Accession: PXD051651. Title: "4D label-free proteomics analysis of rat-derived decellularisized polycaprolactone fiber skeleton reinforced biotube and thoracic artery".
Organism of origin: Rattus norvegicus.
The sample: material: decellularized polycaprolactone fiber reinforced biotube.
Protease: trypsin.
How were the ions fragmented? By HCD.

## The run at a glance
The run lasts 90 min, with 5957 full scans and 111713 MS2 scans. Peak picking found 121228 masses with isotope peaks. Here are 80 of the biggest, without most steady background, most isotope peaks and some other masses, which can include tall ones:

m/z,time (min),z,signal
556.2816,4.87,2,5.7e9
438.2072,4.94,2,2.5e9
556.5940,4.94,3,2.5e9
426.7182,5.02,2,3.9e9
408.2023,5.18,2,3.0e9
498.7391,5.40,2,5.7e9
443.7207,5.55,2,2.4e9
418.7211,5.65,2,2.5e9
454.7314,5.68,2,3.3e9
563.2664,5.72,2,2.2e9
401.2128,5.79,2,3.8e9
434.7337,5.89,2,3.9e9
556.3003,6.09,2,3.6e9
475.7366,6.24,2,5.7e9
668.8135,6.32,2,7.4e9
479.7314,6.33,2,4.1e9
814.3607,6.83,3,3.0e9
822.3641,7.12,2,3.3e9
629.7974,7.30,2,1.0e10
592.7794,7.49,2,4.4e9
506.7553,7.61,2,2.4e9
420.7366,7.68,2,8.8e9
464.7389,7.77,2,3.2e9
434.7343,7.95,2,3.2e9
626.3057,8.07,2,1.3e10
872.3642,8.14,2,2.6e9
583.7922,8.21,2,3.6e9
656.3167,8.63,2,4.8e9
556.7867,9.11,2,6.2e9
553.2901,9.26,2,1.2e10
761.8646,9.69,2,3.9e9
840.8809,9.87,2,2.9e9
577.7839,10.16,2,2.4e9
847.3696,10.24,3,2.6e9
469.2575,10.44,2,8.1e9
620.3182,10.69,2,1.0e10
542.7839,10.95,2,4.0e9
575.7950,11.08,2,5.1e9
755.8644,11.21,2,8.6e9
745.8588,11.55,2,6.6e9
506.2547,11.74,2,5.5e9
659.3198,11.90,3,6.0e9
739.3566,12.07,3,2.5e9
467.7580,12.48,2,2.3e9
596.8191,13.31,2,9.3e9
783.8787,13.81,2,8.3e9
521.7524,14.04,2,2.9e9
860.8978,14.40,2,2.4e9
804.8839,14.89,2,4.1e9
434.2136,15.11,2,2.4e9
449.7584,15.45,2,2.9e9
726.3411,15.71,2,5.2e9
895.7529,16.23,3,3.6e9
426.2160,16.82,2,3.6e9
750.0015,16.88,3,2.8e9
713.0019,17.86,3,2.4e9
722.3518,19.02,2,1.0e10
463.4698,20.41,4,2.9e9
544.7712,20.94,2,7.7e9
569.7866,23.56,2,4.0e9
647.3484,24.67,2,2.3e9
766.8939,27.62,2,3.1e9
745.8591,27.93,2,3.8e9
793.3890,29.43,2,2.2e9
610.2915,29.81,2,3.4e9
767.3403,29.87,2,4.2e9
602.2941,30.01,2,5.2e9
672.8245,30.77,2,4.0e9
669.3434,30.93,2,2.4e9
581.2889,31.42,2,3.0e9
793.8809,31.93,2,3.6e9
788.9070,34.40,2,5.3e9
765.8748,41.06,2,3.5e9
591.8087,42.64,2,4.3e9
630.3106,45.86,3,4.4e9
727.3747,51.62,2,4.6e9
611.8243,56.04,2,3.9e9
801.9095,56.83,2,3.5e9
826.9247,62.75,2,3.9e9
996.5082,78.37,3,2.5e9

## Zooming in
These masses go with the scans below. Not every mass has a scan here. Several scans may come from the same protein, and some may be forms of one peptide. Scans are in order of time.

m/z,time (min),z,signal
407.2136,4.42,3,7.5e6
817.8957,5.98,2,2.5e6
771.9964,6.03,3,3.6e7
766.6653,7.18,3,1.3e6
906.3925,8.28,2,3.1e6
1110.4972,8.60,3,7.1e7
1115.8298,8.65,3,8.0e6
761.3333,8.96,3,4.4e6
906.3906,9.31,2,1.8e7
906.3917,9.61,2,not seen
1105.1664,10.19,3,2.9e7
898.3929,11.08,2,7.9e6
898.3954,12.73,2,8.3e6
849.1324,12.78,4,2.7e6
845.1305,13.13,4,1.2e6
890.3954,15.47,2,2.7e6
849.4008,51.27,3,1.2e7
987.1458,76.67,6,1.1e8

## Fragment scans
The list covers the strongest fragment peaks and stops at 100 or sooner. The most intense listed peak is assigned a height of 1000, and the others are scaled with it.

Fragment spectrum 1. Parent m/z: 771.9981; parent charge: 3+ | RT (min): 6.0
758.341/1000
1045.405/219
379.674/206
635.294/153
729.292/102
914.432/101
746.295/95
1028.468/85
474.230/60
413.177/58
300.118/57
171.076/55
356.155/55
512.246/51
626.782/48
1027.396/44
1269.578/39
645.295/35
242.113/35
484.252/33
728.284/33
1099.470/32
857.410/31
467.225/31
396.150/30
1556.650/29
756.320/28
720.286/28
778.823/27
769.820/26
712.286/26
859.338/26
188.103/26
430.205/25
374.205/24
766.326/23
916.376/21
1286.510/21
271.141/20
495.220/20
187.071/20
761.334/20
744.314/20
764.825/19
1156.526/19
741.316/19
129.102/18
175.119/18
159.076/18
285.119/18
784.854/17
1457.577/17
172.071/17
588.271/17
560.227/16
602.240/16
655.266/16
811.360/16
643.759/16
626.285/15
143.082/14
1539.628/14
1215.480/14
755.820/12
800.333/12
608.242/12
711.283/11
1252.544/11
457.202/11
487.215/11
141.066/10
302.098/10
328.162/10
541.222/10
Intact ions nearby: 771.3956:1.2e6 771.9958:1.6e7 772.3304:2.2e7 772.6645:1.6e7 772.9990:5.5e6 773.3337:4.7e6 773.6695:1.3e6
Candidate: GEDGKDGSP(ox)GEP(ox)GANGVP(ox)GNP(ox)GER
Reliability: likely
Not ruled out: none found
From: Collagen alpha-1(III) chain (Col3a1, P13941), if the peptide is right
Fragment matches: 143.082 = internal-P(ox)G-CO; 159.076 = a2; 171.076 = internal-P(ox)G; 172.071 = internal-NG; 175.119 = y1; 187.071 = b2; 242.113 = internal-P(ox)GA; 271.141 = internal-NGV; 285.119 = internal-P(ox)GN; 300.118 = internal-P(ox)GE; 302.098 = b3; 356.155 = internal-P(ox)GAN; 379.674 = y7(2+); 413.177 = internal-P(ox)GANG; 457.202 = y4-NH3; 474.230 = y4; 487.215 = b5; 512.246 = internal-P(ox)GANGV; 541.222 = internal-P(ox)GEP(ox)GA; 588.271 = y5; 602.240 = b6; 608.242 = b13(2+); 626.285 = y13-H2O(2+); 626.782 = y13-NH3(2+); 635.294 = y13(2+); 643.759 = b14(2+); 645.295 = y6; 720.286 = b16-H2O(2+); 728.284 = b8-H2O; 729.292 = b16(2+); 741.316 = y7-NH3; 746.295 = b8; 758.341 = y7; 766.326 = parent-NH3(3+); 769.820 = b17-H2O(2+); 778.823 = b17(2+); 784.854 = y16(2+); 857.410 = y8; 859.338 = b9; 914.432 = y9; 1027.396 = b11-H2O; 1028.468 = y10; 1045.405 = b11; 1156.526 = y12; 1215.480 = b13; 1252.544 = y13-NH3; 1269.578 = y13; 1286.510 = b14; 1457.577 = b16; 1539.628 = b17-NH3; 1556.650 = b17

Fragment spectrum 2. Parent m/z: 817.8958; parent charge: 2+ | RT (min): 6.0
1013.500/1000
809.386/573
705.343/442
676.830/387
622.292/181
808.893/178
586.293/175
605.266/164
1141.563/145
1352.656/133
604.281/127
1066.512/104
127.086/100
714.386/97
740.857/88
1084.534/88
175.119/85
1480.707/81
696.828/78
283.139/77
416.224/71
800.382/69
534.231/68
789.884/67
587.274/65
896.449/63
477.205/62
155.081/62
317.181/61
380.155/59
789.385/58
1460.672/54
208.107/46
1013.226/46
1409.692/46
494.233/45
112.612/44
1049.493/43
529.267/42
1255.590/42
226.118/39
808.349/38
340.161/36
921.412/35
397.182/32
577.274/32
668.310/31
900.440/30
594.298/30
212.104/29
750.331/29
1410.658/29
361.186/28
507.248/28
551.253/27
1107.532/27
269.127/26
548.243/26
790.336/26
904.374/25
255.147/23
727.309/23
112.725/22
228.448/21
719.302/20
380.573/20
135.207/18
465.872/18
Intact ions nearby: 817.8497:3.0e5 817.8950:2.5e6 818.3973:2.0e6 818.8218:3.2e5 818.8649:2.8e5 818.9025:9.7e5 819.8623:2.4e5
Candidate: GPAGPNGAP(ox)GEKGPAGER
Reliability: very likely
Not ruled out: none found
From: Collagen alpha-1(III) chain (Col3a1, P13941)
Fragment matches: 127.086 = a2; 155.081 = b2; 175.119 = y1; 208.107 = b3-H2O; 212.104 = internal-PN; 226.118 = b3; 283.139 = b4; 340.161 = internal-AGPN; 361.186 = y3; 477.205 = b6-NH3; 494.233 = b6; 507.248 = y10(2+); 529.267 = y5; 534.231 = b7-NH3; 551.253 = b7; 586.293 = y6; 594.298 = a8; 604.281 = b8-H2O; 605.266 = b8-NH3; 622.292 = b8; 668.310 = y14-NH3(2+); 676.830 = y14(2+); 696.828 = y15-NH3(2+); 705.343 = y15(2+); 714.386 = y7; 740.857 = y16(2+); 789.385 = y17(2+); 789.884 = y17(2+) iso1; 808.893 = parent-H2O(2+); 809.386 = parent-NH3(2+); 900.440 = y9; 904.374 = b11-NH3; 921.412 = b11; 1013.500 = y10; 1049.493 = b12; 1066.512 = y11-H2O; 1084.534 = y11; 1141.563 = y12; 1255.590 = y13; 1352.656 = y14; 1409.692 = y15; 1460.672 = b17; 1480.707 = y16

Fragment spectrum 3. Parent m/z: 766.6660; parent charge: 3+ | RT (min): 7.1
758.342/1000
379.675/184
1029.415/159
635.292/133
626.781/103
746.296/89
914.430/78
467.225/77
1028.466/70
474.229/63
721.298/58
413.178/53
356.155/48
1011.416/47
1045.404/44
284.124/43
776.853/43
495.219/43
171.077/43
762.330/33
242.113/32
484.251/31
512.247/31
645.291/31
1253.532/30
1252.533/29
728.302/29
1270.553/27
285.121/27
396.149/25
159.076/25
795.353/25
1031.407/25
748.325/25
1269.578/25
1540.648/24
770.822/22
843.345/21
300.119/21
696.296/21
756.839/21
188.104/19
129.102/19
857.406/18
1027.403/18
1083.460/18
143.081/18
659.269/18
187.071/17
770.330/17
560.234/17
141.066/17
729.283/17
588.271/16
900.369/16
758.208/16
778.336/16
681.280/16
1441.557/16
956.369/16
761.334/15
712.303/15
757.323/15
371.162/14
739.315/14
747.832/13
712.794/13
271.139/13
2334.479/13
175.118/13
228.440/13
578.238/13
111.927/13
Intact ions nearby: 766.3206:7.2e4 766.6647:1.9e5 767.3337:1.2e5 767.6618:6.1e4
Candidate: GEDGKDGSPGEP(ox)GANGVP(ox)GNP(ox)GER
Reliability: likely
Not ruled out: none found
From: Collagen alpha-1(III) chain (Col3a1, P13941), if the peptide is right
Fragment matches: 143.081 = internal-P(ox)G-CO; 159.076 = a2; 171.077 = internal-P(ox)G; 175.118 = y1; 187.071 = b2; 242.113 = internal-GSP; 271.139 = internal-NGV; 284.124 = internal-PGE; 285.121 = internal-P(ox)GN; 300.119 = internal-GEP(ox); 356.155 = internal-P(ox)GAN; 371.162 = y7-NH3(2+); 379.675 = y7(2+); 413.178 = b9-H2O(2+); 474.229 = y4; 512.247 = internal-P(ox)GANGV; 588.271 = y5; 626.781 = y13-NH3(2+); 635.292 = y13(2+); 645.291 = y6; 659.269 = b7; 721.298 = b16(2+); 746.296 = b8; 758.342 = y7; 770.822 = b17(2+); 776.853 = y16(2+); 843.345 = b9; 857.406 = y8; 900.369 = b10; 914.430 = y9; 1011.416 = b11-H2O; 1028.466 = y10; 1029.415 = b11; 1252.533 = y13-NH3; 1253.532 = y13-NH3 iso1; 1269.578 = y13; 1441.557 = b16; 1540.648 = b17

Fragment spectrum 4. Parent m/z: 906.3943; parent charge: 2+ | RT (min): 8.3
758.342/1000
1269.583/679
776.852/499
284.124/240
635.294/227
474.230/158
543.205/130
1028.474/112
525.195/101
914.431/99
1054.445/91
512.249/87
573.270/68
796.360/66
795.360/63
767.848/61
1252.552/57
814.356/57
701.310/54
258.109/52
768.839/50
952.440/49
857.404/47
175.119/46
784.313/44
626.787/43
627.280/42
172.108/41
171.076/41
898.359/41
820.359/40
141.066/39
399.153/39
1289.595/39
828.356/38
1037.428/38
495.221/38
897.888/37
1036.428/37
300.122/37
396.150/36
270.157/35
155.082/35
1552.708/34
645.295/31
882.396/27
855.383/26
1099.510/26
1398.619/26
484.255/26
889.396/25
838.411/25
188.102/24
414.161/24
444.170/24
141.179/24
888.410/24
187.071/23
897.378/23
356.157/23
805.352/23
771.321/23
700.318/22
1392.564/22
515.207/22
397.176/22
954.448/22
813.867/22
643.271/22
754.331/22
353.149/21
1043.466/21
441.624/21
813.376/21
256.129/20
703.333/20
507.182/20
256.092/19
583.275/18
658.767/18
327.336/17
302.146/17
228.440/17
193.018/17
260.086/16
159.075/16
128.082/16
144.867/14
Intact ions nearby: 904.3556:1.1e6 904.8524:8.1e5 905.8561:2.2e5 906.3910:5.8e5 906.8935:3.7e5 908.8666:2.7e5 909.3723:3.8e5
Candidate: DGSPGEP(ox)GANGVP(ox)GNP(ox)GER
Reliability: likely
Not ruled out: none found
From: Collagen alpha-1(III) chain (Col3a1, P13941), if the peptide is right
Fragment matches: 155.082 = internal-PG; 159.075 = internal-GE-CO; 171.076 = internal-P(ox)G; 175.119 = y1; 187.071 = internal-GE; 260.086 = b3; 284.124 = internal-PGE; 356.157 = internal-P(ox)GAN; 396.150 = b5-H2O; 414.161 = b5; 474.230 = y4; 512.249 = internal-P(ox)GANGV; 515.207 = a6; 525.195 = b6-H2O; 543.205 = b6; 626.787 = y13-NH3(2+); 627.280 = y6-H2O; 635.294 = y13(2+); 645.295 = y6; 758.342 = y7; 767.848 = y16-H2O(2+); 776.852 = y16(2+); 784.313 = b9; 820.359 = y17(2+); 857.404 = y8; 897.378 = parent-H2O(2+); 897.888 = parent-NH3(2+); 898.359 = b10; 914.431 = y9; 1028.474 = y10; 1036.428 = b12-H2O; 1037.428 = b12-NH3; 1054.445 = b12; 1099.510 = y11; 1252.552 = y13-NH3; 1269.583 = y13; 1398.619 = y14; 1552.708 = y16

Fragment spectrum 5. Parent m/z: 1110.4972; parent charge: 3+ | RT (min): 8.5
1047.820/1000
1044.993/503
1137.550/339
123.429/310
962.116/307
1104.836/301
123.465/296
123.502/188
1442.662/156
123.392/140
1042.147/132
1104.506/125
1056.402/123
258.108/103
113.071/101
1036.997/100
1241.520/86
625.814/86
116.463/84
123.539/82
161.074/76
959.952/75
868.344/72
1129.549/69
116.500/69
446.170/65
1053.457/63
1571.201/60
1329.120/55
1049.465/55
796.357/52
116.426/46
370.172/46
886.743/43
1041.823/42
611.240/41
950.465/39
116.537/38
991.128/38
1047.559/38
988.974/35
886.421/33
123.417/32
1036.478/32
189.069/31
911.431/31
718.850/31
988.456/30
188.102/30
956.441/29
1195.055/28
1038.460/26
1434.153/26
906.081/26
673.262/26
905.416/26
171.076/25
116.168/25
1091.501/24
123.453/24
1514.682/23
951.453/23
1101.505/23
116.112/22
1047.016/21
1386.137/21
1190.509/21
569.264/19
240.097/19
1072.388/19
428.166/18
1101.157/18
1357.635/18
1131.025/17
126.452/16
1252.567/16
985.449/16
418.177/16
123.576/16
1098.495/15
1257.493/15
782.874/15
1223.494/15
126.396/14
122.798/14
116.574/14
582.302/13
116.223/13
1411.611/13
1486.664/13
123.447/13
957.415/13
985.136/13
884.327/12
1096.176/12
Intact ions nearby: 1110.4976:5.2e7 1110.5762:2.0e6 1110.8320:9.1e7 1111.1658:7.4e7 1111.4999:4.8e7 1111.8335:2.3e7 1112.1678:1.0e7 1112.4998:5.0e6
Candidate: GMP(ox)GSP(ox)GGPGNDGKP(ox)GPP(ox)GSQGESGRP(ox)GPP(ox)GPSGPR
Reliability: long shot
Not ruled out: none found
From: Collagen alpha-1(III) chain (Col3a1, P13941), if the peptide is right
Fragment matches: 161.074 = a2; 189.069 = b2; 240.097 = internal-P(ox)GS-H2O; 258.108 = internal-P(ox)GS; 418.177 = a5; 428.166 = b5-H2O; 446.170 = b5; 569.264 = internal-PGNDGK; 582.302 = y12(2+); 625.814 = y13(2+); 673.262 = b8; 718.850 = y15(2+); 782.874 = y16(2+); 911.431 = y19(2+); 950.465 = y10; 951.453 = y20-NH3(2+); 959.952 = y20(2+); 988.456 = y21(2+); 1036.478 = y22-NH3(2+); 1044.993 = y22(2+); 1056.402 = b12; 1104.506 = parent-H2O(3+); 1104.836 = parent-NH3(3+); 1137.550 = y24(2+); 1190.509 = b26(2+); 1195.055 = y25(2+); 1223.494 = b14-H2O; 1241.520 = b14; 1329.120 = y28(2+); 1357.635 = y29(2+); 1386.137 = y30(2+); 1411.611 = b16; 1434.153 = y31-NH3(2+); 1442.662 = y31(2+); 1514.682 = y33(2+); 1571.201 = y34(2+)

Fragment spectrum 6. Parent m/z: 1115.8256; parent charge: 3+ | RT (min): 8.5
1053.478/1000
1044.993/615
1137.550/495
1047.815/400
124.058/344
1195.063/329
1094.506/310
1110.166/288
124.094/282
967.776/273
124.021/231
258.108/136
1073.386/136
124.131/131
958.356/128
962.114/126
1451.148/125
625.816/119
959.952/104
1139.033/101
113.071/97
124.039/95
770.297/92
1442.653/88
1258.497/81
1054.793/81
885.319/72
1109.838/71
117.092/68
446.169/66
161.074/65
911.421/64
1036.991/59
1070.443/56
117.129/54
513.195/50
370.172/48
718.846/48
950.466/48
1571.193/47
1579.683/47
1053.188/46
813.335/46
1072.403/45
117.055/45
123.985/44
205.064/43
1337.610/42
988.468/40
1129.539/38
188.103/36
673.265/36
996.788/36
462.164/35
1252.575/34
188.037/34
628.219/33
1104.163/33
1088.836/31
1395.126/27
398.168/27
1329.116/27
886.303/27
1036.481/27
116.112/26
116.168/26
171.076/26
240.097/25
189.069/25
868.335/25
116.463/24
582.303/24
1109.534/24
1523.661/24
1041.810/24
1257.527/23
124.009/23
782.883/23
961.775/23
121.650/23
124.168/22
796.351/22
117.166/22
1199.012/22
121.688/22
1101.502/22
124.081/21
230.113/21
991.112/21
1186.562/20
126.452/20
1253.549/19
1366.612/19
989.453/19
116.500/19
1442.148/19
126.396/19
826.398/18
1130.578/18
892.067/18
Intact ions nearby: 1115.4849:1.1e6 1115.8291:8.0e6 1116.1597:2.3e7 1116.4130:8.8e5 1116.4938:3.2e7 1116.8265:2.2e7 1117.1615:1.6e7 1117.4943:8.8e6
Candidate: GM(ox)P(ox)GSP(ox)GGPGNDGKP(ox)GPP(ox)GSQGESGRP(ox)GPP(ox)GPSGPR
Reliability: long shot
Not ruled out: none found
From: Collagen alpha-1(III) chain (Col3a1, P13941), if the peptide is right
Fragment matches: 205.064 = b2; 240.097 = internal-P(ox)GS-H2O; 258.108 = internal-P(ox)GS; 398.168 = b5-CH4SO; 462.164 = b5; 582.303 = y12(2+); 625.816 = y13(2+); 718.846 = y15(2+); 782.883 = y16(2+); 826.398 = y17(2+); 911.421 = y19(2+); 950.466 = y10; 959.952 = y20(2+); 988.468 = y21(2+); 1036.481 = y22-NH3(2+); 1036.991 = y22-NH3(2+) iso1; 1044.993 = y22(2+); 1047.815 = y34(3+); 1072.403 = b12; 1094.506 = parent-CH4SO(3+); 1109.838 = parent-H2O(3+); 1110.166 = parent-NH3(3+); 1137.550 = y24(2+); 1186.562 = y25-NH3(2+); 1195.063 = y25(2+); 1257.527 = b14; 1329.116 = y28(2+); 1442.653 = y31(2+); 1571.193 = y34(2+)

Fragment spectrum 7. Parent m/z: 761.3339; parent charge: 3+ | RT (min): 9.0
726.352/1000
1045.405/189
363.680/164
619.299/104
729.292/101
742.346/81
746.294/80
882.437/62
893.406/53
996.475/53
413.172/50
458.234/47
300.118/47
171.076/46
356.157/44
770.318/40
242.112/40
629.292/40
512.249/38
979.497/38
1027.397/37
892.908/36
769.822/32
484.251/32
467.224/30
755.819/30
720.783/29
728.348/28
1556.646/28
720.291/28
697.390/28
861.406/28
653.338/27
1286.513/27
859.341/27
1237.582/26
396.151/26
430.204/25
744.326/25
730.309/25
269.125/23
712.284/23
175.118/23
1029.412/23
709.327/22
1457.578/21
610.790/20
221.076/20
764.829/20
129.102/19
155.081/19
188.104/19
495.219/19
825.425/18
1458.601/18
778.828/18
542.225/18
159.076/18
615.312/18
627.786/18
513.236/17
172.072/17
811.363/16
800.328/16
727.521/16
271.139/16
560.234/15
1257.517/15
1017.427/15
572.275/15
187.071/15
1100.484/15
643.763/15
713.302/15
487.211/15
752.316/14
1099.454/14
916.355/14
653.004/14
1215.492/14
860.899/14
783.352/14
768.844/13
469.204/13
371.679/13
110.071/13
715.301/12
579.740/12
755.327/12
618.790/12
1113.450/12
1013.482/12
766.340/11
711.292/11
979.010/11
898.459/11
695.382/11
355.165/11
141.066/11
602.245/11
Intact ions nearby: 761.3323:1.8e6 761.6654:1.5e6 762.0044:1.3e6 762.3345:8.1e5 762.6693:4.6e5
Candidate: GEDGKDGSP(ox)GEP(ox)GANGVPGNPGER
Reliability: very likely
Not ruled out: none found
From: Collagen alpha-1(III) chain (Col3a1, P13941)
Fragment matches: 155.081 = internal-PG; 159.076 = a2; 171.076 = internal-P(ox)G; 172.072 = internal-NG; 175.118 = y1; 187.071 = b2; 242.112 = internal-P(ox)GA; 269.125 = internal-PGN; 271.139 = internal-NGV; 300.118 = internal-P(ox)GE; 355.165 = y7-NH3(2+); 356.157 = internal-P(ox)GAN; 363.680 = y7(2+); 458.234 = y4; 469.204 = b5-H2O; 487.211 = b5; 512.249 = internal-P(ox)GANGV; 572.275 = y5; 579.740 = b12(2+); 602.245 = b6; 610.790 = y13-NH3(2+); 619.299 = y13(2+); 629.292 = y6; 643.763 = b14(2+); 709.327 = y7-NH3; 720.291 = b16-H2O(2+); 720.783 = b16-NH3(2+); 726.352 = y7; 729.292 = b16(2+); 746.294 = b8; 755.327 = parent-H2O(3+); 768.844 = y16(2+); 769.822 = b17-H2O(2+); 770.318 = b17-NH3(2+); 778.828 = b17(2+); 825.425 = y8; 859.341 = b9; 882.437 = y9; 916.355 = b10; 996.475 = y10; 1027.397 = b11-H2O; 1045.405 = b11; 1215.492 = b13; 1237.582 = y13; 1286.513 = b14; 1457.578 = b16; 1556.646 = b17

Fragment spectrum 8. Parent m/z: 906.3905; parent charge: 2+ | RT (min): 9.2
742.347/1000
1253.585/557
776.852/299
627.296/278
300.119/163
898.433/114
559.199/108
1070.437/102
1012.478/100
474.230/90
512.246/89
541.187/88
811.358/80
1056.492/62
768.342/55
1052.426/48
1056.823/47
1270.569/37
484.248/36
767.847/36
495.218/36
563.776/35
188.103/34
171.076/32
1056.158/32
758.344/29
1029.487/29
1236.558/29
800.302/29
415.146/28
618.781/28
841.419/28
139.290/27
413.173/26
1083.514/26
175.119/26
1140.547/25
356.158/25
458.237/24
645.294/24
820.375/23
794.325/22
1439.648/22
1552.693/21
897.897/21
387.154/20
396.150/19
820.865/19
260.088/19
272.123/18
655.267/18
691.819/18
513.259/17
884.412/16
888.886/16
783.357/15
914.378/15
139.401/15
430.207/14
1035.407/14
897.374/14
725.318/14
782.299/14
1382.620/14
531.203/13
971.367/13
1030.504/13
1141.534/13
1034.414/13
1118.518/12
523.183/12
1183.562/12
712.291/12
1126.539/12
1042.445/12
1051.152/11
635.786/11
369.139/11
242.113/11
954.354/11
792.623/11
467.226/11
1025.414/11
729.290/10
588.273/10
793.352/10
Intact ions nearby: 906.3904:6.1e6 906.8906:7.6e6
Candidate: DGSP(ox)GEP(ox)GANGVPGNP(ox)GER
Reliability: likely
Not ruled out: none found
From: Collagen alpha-1(III) chain (Col3a1, P13941), if the peptide is right
Fragment matches: 171.076 = internal-P(ox)G; 175.119 = y1; 242.113 = internal-P(ox)GA; 260.088 = b3; 300.119 = internal-P(ox)GE; 356.158 = internal-P(ox)GAN; 474.230 = y4; 512.246 = internal-P(ox)GANGV; 531.203 = a6; 541.187 = b6-H2O; 559.199 = b6; 588.273 = y5; 618.781 = y13-NH3(2+); 627.296 = y13(2+); 645.294 = y6; 691.819 = y14(2+); 725.318 = y7-NH3; 742.347 = y7; 767.847 = y16-H2O(2+); 768.342 = y16-NH3(2+); 776.852 = y16(2+); 782.299 = b9-H2O; 800.302 = b9; 811.358 = y17-H2O(2+); 820.375 = y17(2+); 841.419 = y8; 898.433 = y9; 971.367 = b11; 1012.478 = y10; 1042.445 = a12; 1052.426 = b12-H2O; 1070.437 = b12; 1083.514 = y11; 1140.547 = y12; 1236.558 = y13-NH3; 1253.585 = y13; 1382.620 = y14; 1439.648 = y15; 1552.693 = y16

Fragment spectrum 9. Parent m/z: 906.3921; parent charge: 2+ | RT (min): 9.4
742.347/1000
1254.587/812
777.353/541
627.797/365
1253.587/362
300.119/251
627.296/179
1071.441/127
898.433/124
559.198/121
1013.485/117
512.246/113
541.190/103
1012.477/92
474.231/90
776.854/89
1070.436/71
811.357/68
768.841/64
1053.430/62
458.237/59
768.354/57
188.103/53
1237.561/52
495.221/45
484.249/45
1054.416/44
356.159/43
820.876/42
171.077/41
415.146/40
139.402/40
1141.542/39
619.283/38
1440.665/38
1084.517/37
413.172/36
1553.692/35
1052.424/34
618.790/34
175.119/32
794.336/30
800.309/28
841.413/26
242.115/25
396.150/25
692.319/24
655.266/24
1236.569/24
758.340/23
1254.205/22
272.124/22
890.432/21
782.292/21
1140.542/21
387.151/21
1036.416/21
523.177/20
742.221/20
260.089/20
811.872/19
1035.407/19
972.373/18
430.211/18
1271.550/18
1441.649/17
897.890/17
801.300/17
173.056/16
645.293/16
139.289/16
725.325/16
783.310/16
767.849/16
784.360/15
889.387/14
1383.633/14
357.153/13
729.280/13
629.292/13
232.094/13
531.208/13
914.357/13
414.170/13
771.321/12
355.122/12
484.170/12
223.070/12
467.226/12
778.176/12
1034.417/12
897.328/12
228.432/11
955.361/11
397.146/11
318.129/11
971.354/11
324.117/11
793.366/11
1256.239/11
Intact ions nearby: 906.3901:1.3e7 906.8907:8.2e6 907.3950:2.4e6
Candidate: DGSP(ox)GEP(ox)GANGVPGNP(ox)GER
Reliability: toss-up
Not ruled out: DGSP(ox)GEP(ox)GANGVP(ox)GNPGER (long shot)
From: Collagen alpha-1(III) chain (Col3a1, P13941), if the peptide is right
Fragment matches for the first candidate: 171.077 = internal-P(ox)G; 173.056 = b2; 175.119 = y1; 232.094 = a3; 242.115 = internal-P(ox)GA; 260.089 = b3; 300.119 = internal-P(ox)GE; 355.122 = b4-H2O; 356.159 = internal-P(ox)GAN; 387.151 = internal-SP(ox)GE; 474.231 = y4; 512.246 = internal-P(ox)GANGV; 531.208 = a6; 541.190 = b6-H2O; 559.198 = b6; 618.790 = y13-NH3(2+); 627.296 = y13(2+); 645.293 = y6; 725.325 = y7-NH3; 729.280 = b8; 742.347 = y7; 767.849 = y16-H2O(2+); 776.854 = y16(2+); 782.292 = b9-H2O; 800.309 = b9; 811.357 = y17-H2O(2+); 841.413 = y8; 897.328 = b10-NH3; 897.890 = parent-NH3(2+); 898.433 = y9; 914.357 = b10; 971.354 = b11; 1012.477 = y10; 1013.485 = y10 iso1; 1052.424 = b12-H2O; 1070.436 = b12; 1140.542 = y12; 1236.569 = y13-NH3; 1253.587 = y13

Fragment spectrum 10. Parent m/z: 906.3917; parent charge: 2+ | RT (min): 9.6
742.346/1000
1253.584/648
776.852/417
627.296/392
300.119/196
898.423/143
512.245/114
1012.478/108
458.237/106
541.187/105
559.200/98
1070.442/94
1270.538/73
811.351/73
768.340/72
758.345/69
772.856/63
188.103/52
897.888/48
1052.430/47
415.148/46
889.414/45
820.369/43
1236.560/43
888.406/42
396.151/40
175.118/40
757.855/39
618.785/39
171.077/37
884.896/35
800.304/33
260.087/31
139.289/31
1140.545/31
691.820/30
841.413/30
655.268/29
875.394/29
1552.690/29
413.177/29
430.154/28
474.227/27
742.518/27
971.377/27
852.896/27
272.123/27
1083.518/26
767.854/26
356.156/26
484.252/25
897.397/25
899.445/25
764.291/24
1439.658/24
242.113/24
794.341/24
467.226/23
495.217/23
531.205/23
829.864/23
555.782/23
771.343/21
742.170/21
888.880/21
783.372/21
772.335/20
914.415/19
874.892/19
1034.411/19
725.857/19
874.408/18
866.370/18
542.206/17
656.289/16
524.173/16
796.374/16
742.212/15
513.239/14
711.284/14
Candidate: DGSP(ox)GEP(ox)GANGVP(ox)GNPGER
Reliability: toss-up
Not ruled out: DGSP(ox)GEP(ox)GANGVPGNP(ox)GER (long shot)
From: Collagen alpha-1(III) chain (Col3a1, P13941), if the peptide is right
Fragment matches for the first candidate: 171.077 = internal-P(ox)G; 175.118 = y1; 242.113 = internal-P(ox)GA; 260.087 = b3; 300.119 = internal-P(ox)GE; 356.156 = internal-P(ox)GAN; 413.177 = internal-P(ox)GANG; 430.154 = b5; 458.237 = y4; 512.245 = internal-P(ox)GANGV; 531.205 = a6; 541.187 = b6-H2O; 559.200 = b6; 618.785 = y13-NH3(2+); 627.296 = y13(2+); 691.820 = y14(2+); 742.346 = y7; 767.854 = y16-H2O(2+); 768.340 = y16-NH3(2+); 776.852 = y16(2+); 800.304 = b9; 811.351 = y17-H2O(2+); 820.369 = y17(2+); 841.413 = y8; 897.397 = parent-H2O(2+); 897.888 = parent-NH3(2+); 898.423 = y9; 971.377 = b11; 1012.478 = y10; 1052.430 = b12-H2O; 1070.442 = b12; 1083.518 = y11; 1140.545 = y12; 1236.560 = y13-NH3; 1253.584 = y13; 1439.658 = y15; 1552.690 = y16

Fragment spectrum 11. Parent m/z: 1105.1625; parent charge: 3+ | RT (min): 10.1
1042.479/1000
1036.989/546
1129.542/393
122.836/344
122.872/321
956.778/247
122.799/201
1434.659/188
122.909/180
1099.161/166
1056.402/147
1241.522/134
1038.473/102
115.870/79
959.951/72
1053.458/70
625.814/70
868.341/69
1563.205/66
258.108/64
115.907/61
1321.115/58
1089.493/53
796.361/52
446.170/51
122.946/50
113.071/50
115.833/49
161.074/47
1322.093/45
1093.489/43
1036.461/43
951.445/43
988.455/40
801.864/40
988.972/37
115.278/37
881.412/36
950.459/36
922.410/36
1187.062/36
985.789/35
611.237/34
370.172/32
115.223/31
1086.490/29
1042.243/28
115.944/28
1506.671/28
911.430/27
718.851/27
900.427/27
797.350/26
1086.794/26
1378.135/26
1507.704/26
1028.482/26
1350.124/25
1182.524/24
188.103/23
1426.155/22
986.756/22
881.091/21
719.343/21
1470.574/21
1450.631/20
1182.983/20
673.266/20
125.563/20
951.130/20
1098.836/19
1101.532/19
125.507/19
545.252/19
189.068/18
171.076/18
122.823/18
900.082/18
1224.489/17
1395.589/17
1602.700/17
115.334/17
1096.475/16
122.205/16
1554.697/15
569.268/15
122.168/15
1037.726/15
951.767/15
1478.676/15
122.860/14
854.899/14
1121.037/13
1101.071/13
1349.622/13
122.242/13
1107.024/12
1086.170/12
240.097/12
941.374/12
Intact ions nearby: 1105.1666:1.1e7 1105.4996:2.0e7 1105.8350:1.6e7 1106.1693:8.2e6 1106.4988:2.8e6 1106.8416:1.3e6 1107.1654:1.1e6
Candidate: GMP(ox)GSP(ox)GGPGNDGKPGPP(ox)GSQGESGRP(ox)GPP(ox)GPSGPR
Reliability: long shot
Not ruled out: none found
From: Collagen alpha-1(III) chain (Col3a1, P13941), if the peptide is right
Fragment matches: 161.074 = a2; 189.068 = b2; 240.097 = internal-P(ox)GS-H2O; 258.108 = internal-P(ox)GS; 446.170 = b5; 569.268 = internal-PGNDGK; 625.814 = y13(2+); 673.266 = b8; 718.851 = y15(2+); 854.899 = y18(2+); 911.430 = y19(2+); 941.374 = b11; 950.459 = y10; 951.445 = y20-NH3(2+); 959.951 = y20(2+); 988.455 = y21(2+); 1028.482 = y22-NH3(2+); 1036.989 = y22(2+); 1042.479 = y34(3+); 1056.402 = b12; 1099.161 = parent-H2O(3+); 1121.037 = y24-NH3(2+); 1129.542 = y24(2+); 1182.524 = b26(2+); 1187.062 = y25(2+); 1224.489 = b14-NH3; 1241.522 = b14; 1321.115 = y28(2+); 1349.622 = y29(2+); 1350.124 = y29(2+) iso1; 1378.135 = y30(2+); 1395.589 = b16; 1426.155 = y31-NH3(2+); 1434.659 = y31(2+); 1506.671 = y33(2+); 1554.697 = y34-NH3(2+); 1563.205 = y34(2+)

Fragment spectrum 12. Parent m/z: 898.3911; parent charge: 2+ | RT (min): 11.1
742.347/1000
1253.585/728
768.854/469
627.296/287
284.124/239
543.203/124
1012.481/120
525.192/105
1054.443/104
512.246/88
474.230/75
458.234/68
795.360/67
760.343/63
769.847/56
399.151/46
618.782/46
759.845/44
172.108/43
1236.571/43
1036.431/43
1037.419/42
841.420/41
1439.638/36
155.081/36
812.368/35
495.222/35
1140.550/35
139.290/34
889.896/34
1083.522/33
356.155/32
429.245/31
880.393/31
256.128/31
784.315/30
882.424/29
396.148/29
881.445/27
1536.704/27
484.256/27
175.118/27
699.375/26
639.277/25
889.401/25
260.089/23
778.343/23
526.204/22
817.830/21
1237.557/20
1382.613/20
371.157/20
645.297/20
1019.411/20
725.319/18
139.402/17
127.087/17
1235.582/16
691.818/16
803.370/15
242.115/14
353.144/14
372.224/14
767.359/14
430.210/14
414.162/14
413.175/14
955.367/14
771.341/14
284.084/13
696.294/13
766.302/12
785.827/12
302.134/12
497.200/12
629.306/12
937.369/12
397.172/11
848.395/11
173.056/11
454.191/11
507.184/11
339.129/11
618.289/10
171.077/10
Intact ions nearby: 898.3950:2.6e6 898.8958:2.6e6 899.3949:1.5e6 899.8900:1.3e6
Relative to scan 7, the neutral mass is about 486.21 Da lighter. The peaks in common include scan 7's y1 and y16(2+). Shifted by that mass: scan 7's b8 to 260.089 (b3 here).
Candidate: DGSPGEP(ox)GANGVPGNP(ox)GER
Reliability: toss-up
Not ruled out: DGSPGEP(ox)GANGVP(ox)GNPGER (long shot)
From: Collagen alpha-1(III) chain (Col3a1, P13941), if the peptide is right
Fragment matches for the first candidate: 127.087 = internal-PG-CO; 155.081 = internal-PG; 171.077 = internal-P(ox)G; 173.056 = b2; 175.118 = y1; 242.115 = internal-GSP; 260.089 = b3; 284.124 = internal-PGE; 339.129 = b4-H2O; 356.155 = internal-P(ox)GAN; 371.157 = internal-SPGE; 396.148 = b5-H2O; 397.172 = internal-PGEP(ox); 413.175 = internal-P(ox)GANG; 414.162 = b5; 454.191 = internal-PGEP(ox)G; 474.230 = y4; 512.246 = internal-P(ox)GANGV; 525.192 = b6-H2O; 543.203 = b6; 618.289 = y13-H2O(2+); 618.782 = y13-NH3(2+); 627.296 = y13(2+); 645.297 = y6; 691.818 = y14(2+); 725.319 = y7-NH3; 742.347 = y7; 759.845 = y16-H2O(2+); 760.343 = y16-NH3(2+); 766.302 = b9-H2O; 768.854 = y16(2+); 784.315 = b9; 803.370 = y17-H2O(2+); 812.368 = y17(2+); 841.420 = y8; 889.401 = parent-H2O(2+); 889.896 = parent-H2O(2+) iso1; 937.369 = b11-H2O; 955.367 = b11; 1012.481 = y10; 1036.431 = b12-H2O; 1037.419 = b12-NH3; 1054.443 = b12; 1083.522 = y11; 1140.550 = y12; 1235.582 = y13-H2O; 1236.571 = y13-NH3; 1253.585 = y13; 1382.613 = y14; 1439.638 = y15; 1536.704 = y16

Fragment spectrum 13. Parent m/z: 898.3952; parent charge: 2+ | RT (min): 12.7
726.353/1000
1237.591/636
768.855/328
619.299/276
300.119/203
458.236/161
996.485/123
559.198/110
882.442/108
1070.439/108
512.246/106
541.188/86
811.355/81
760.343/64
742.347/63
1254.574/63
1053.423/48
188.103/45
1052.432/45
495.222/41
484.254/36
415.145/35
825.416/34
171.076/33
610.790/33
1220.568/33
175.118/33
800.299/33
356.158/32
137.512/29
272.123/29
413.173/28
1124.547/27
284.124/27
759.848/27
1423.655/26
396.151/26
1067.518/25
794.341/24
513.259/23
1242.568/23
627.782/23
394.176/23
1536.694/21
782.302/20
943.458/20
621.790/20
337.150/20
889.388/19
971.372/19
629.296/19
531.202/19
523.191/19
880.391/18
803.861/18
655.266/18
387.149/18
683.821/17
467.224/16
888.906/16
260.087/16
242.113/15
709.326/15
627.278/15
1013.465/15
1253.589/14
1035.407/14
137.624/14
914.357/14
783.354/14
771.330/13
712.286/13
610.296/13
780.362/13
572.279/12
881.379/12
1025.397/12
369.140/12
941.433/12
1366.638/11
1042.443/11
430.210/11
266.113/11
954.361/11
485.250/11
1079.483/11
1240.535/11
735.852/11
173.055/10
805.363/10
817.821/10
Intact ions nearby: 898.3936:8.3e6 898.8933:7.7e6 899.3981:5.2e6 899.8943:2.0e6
Compared with scan 7, this peptide measures about 486.20 Da lighter. Recurring here: that scan's y6, y7, y8, y9, y10, y13, y13(2+) and y16(2+). Shifted by that mass: that scan's b8 to 260.087 (b3 here), b11 to 559.198 (b6 here), b14 to 800.299 (b9 here), b16 to 971.372 (b11 here), b17 to 1070.439 (b12 here).
Candidate: DGSP(ox)GEP(ox)GANGVPGNPGER
Reliability: very likely
Not ruled out: none found
From: Collagen alpha-1(III) chain (Col3a1, P13941)
Fragment matches: 171.076 = internal-P(ox)G; 173.055 = b2; 175.118 = y1; 242.113 = internal-P(ox)GA; 260.087 = b3; 266.113 = internal-PGE-H2O; 284.124 = internal-PGE; 300.119 = internal-P(ox)GE; 356.158 = internal-P(ox)GAN; 387.149 = internal-SP(ox)GE; 458.236 = y4; 512.246 = internal-P(ox)GANGV; 531.202 = a6; 541.188 = b6-H2O; 559.198 = b6; 572.279 = y5; 610.296 = y13-H2O(2+); 610.790 = y13-NH3(2+); 619.299 = y13(2+); 629.296 = y6; 683.821 = y14(2+); 709.326 = y7-NH3; 726.353 = y7; 759.848 = y16-H2O(2+); 760.343 = y16-NH3(2+); 768.855 = y16(2+); 782.302 = b9-H2O; 800.299 = b9; 803.861 = y17-NH3(2+); 825.416 = y8; 882.442 = y9; 889.388 = parent-H2O(2+); 914.357 = b10; 971.372 = b11; 996.485 = y10; 1042.443 = a12; 1052.432 = b12-H2O; 1067.518 = y11; 1070.439 = b12; 1124.547 = y12; 1220.568 = y13-NH3; 1237.591 = y13; 1366.638 = y14; 1423.655 = y15; 1536.694 = y16

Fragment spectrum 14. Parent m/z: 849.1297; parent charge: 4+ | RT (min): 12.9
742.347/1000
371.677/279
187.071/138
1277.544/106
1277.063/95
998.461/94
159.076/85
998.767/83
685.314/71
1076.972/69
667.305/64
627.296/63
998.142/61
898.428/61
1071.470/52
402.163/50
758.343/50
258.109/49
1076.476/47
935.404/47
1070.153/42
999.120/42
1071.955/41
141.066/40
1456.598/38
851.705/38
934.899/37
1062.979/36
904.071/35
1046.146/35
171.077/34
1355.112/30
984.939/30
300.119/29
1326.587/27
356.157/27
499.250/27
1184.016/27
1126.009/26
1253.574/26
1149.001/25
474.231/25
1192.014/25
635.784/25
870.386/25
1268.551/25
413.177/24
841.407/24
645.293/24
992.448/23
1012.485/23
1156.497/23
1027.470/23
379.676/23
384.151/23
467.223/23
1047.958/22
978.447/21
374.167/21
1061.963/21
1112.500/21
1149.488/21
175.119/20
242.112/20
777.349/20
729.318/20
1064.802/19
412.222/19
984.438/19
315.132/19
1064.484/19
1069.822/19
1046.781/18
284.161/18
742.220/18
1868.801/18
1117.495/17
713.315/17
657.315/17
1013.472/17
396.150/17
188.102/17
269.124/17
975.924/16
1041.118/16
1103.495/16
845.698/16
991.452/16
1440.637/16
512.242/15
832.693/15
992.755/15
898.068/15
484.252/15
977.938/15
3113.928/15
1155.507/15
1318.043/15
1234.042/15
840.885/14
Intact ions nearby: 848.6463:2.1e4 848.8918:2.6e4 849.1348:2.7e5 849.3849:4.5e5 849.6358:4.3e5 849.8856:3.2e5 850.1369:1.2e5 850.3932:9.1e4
Candidate: GEAGSP(ox)GIP(ox)GP(ox)KGEDGKDGSP(ox)GEP(ox)GANGVPGNP(ox)GER
Reliability: toss-up
Not ruled out: none found
From: Collagen alpha-1(III) chain (Col3a1, P13941), if the peptide is right
Fragment matches: 159.076 = a2; 171.077 = internal-P(ox)G; 175.119 = y1; 187.071 = b2; 242.112 = internal-P(ox)GA; 258.109 = b3; 269.124 = internal-PGN; 284.161 = internal-P(ox)GI; 300.119 = internal-P(ox)GE; 315.132 = b4; 356.157 = internal-P(ox)GAN; 371.677 = y7(2+); 374.167 = a5; 384.151 = b5-H2O; 402.163 = b5; 412.222 = internal-P(ox)GP(ox)K; 413.177 = internal-P(ox)GANG; 474.231 = y4; 627.296 = y13(2+); 645.293 = y6; 667.305 = b8-H2O; 685.314 = b8; 742.347 = y7; 832.693 = b27(3+); 840.885 = b18-NH3(2+); 841.407 = y8; 851.705 = b28(3+); 898.428 = y9; 977.938 = b21(2+); 978.447 = b21(2+) iso1; 1012.485 = y10; 1046.146 = y33(3+); 1047.958 = y22-NH3(2+); 1061.963 = b23-H2O(2+); 1069.822 = y34(3+); 1070.153 = y34(3+) iso1; 1149.488 = y24(2+); 1253.574 = y13; 1268.551 = b28-NH3(2+); 1277.063 = b28(2+); 1326.587 = b29(2+); 1355.112 = y28(2+)

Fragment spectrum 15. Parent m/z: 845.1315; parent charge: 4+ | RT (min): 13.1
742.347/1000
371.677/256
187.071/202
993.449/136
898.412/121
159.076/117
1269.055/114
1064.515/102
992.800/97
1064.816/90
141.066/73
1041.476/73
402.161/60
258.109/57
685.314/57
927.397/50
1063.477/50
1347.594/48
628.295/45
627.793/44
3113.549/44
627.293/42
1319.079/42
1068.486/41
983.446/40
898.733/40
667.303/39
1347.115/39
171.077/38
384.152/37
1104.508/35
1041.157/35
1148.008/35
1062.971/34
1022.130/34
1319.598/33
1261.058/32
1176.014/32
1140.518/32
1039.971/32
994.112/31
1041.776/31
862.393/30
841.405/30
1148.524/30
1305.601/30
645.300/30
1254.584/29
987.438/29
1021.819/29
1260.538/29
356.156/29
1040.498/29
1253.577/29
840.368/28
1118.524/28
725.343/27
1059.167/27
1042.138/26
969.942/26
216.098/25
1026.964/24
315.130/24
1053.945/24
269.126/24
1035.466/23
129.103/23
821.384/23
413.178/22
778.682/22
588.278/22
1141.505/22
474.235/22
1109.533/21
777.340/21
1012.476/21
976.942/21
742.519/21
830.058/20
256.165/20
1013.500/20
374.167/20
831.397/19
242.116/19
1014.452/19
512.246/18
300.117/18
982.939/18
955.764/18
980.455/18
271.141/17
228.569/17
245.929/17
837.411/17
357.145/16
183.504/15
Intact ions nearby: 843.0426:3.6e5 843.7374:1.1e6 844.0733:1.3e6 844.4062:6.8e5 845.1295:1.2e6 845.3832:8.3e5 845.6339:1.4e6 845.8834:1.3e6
Candidate: GEAGSP(ox)GIP(ox)GPKGEDGKDGSP(ox)GEP(ox)GANGVPGNP(ox)GER
Reliability: toss-up
Not ruled out: GEAGSP(ox)GIP(ox)GP(ox)KGEDGKDGSPGEP(ox)GANGVPGNP(ox)GER (long shot); GEAGSP(ox)GIPGP(ox)KGEDGKDGSP(ox)GEP(ox)GANGVPGNP(ox)GER (long shot)
From: Collagen alpha-1(III) chain (Col3a1, P13941), if the peptide is right
Fragment matches for the first candidate: 159.076 = a2; 171.077 = internal-P(ox)G; 187.071 = b2; 216.098 = internal-AGS; 242.116 = internal-P(ox)GA; 258.109 = b3; 269.126 = internal-PGN; 271.141 = internal-NGV; 300.117 = internal-P(ox)GE; 315.130 = b4; 356.156 = internal-P(ox)GAN; 371.677 = y7(2+); 374.167 = a5; 384.152 = b5-H2O; 402.161 = b5; 413.178 = internal-P(ox)GANG; 474.235 = y4; 512.246 = internal-P(ox)GANGV; 588.278 = y5; 627.293 = y13(2+); 627.793 = y13(2+) iso1; 628.295 = y13(2+) iso2; 645.300 = y6; 667.303 = b8-H2O; 685.314 = b8; 742.347 = y7; 840.368 = y18-NH3(2+); 841.405 = y8; 898.412 = y28(3+); 969.942 = b21(2+); 992.800 = y31(3+); 1012.476 = y10; 1021.819 = y32(3+); 1053.945 = b23-H2O(2+); 1062.971 = b23(2+); 1063.477 = b23(2+) iso1; 1068.486 = b35(3+); 1140.518 = y12; 1148.008 = b25(2+); 1253.577 = y13; 1254.584 = y13 iso1; 1260.538 = b28-NH3(2+); 1269.055 = b28(2+); 1347.115 = y28(2+)

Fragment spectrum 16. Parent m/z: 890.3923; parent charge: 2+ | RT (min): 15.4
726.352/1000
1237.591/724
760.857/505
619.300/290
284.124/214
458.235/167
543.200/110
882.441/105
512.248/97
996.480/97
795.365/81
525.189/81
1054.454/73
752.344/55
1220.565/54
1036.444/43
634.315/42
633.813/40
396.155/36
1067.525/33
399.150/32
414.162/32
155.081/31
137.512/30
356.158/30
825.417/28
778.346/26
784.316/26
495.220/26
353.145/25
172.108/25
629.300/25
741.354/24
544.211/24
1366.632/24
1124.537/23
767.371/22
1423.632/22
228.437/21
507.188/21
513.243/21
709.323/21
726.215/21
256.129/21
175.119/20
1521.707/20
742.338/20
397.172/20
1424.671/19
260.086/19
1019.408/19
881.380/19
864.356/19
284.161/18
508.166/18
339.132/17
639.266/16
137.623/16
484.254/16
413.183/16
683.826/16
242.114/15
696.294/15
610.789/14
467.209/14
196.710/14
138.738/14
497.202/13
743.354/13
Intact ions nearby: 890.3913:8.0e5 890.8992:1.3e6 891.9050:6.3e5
Against scan 13, the neutral mass is about 16.01 Da lighter. Recurring here: scan 13's y10, y11, y12, y13, y13(2+), y14, y14(2+) and y15. Shifted by that mass, divided by the ion's charge: that scan's b6 to 543.200, b12 to 1054.454, y16(2+) to 760.857.
Candidate: DGSPGEP(ox)GANGVPGNPGER
Reliability: very likely
Not ruled out: none found
From: Collagen alpha-1(III) chain (Col3a1, P13941)
Fragment matches: 155.081 = internal-PG; 175.119 = y1; 242.114 = internal-GSP; 260.086 = b3; 284.124 = internal-PGE; 339.132 = b4-H2O; 356.158 = internal-P(ox)GAN; 396.155 = b5-H2O; 397.172 = internal-PGEP(ox); 414.162 = b5; 458.235 = y4; 512.248 = internal-P(ox)GANGV; 525.189 = b6-H2O; 543.200 = b6; 610.789 = y13-NH3(2+); 619.300 = y13(2+); 629.300 = y6; 683.826 = y14(2+); 709.323 = y7-NH3; 726.352 = y7; 752.344 = y16-NH3(2+); 760.857 = y16(2+); 784.316 = b9; 795.365 = y17-H2O(2+); 825.417 = y8; 881.380 = parent-H2O(2+); 882.441 = y9; 996.480 = y10; 1036.444 = b12-H2O; 1054.454 = b12; 1067.525 = y11; 1124.537 = y12; 1220.565 = y13-NH3; 1237.591 = y13; 1366.632 = y14; 1423.632 = y15

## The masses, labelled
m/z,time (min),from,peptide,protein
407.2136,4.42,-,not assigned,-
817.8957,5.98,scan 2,GPAGPNGAP(ox)GEKGPAGER,Col3a1
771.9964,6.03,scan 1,GEDGKDGSP(ox)GEP(ox)GANGVP(ox)GNP(ox)GER (uncertain),"Col3a1, if the peptide is right"
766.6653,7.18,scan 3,GEDGKDGSPGEP(ox)GANGVP(ox)GNP(ox)GER (uncertain),"Col3a1, if the peptide is right"
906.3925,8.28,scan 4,DGSPGEP(ox)GANGVP(ox)GNP(ox)GER (uncertain),"Col3a1, if the peptide is right"
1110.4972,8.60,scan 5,GMP(ox)GSP(ox)GGPGNDGKP(ox)GPP(ox)GSQGESGRP(ox)GPP(ox)GPSGPR (only a guess),"Col3a1, if the peptide is right"
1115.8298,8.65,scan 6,GM(ox)P(ox)GSP(ox)GGPGNDGKP(ox)GPP(ox)GSQGESGRP(ox)GPP(ox)GPSGPR (only a guess),"Col3a1, if the peptide is right"
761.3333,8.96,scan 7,GEDGKDGSP(ox)GEP(ox)GANGVPGNPGER,Col3a1
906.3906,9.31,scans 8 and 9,DGSP(ox)GEP(ox)GANGVPGNP(ox)GER (uncertain),"Col3a1, if the peptide is right"
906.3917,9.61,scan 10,DGSP(ox)GEP(ox)GANGVP(ox)GNPGER (uncertain),"Col3a1, if the peptide is right"
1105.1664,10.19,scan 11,GMP(ox)GSP(ox)GGPGNDGKPGPP(ox)GSQGESGRP(ox)GPP(ox)GPSGPR (only a guess),"Col3a1, if the peptide is right"
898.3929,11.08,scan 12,DGSPGEP(ox)GANGVPGNP(ox)GER (uncertain),"Col3a1, if the peptide is right"
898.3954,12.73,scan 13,DGSP(ox)GEP(ox)GANGVPGNPGER,Col3a1
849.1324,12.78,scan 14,GEAGSP(ox)GIP(ox)GP(ox)KGEDGKDGSP(ox)GEP(ox)GANGVPGNP(ox)GER (only a guess),"Col3a1, if the peptide is right"
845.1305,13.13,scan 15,GEAGSP(ox)GIP(ox)GPKGEDGKDGSP(ox)GEP(ox)GANGVPGNP(ox)GER (only a guess),"Col3a1, if the peptide is right"
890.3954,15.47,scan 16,DGSPGEP(ox)GANGVPGNPGER,Col3a1
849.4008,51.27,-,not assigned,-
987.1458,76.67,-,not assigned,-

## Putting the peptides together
- Scans 2, 7, 13 and 16: 3 peptides of Collagen alpha-1(III) chain (Col3a1, P13941). These scans cover residues 461-484 and 491-508 of its 1463 residues. Scans 1, 3, 4, 5, 6, 8, 9, 10, 11, 12, 14 and 15 may belong here too.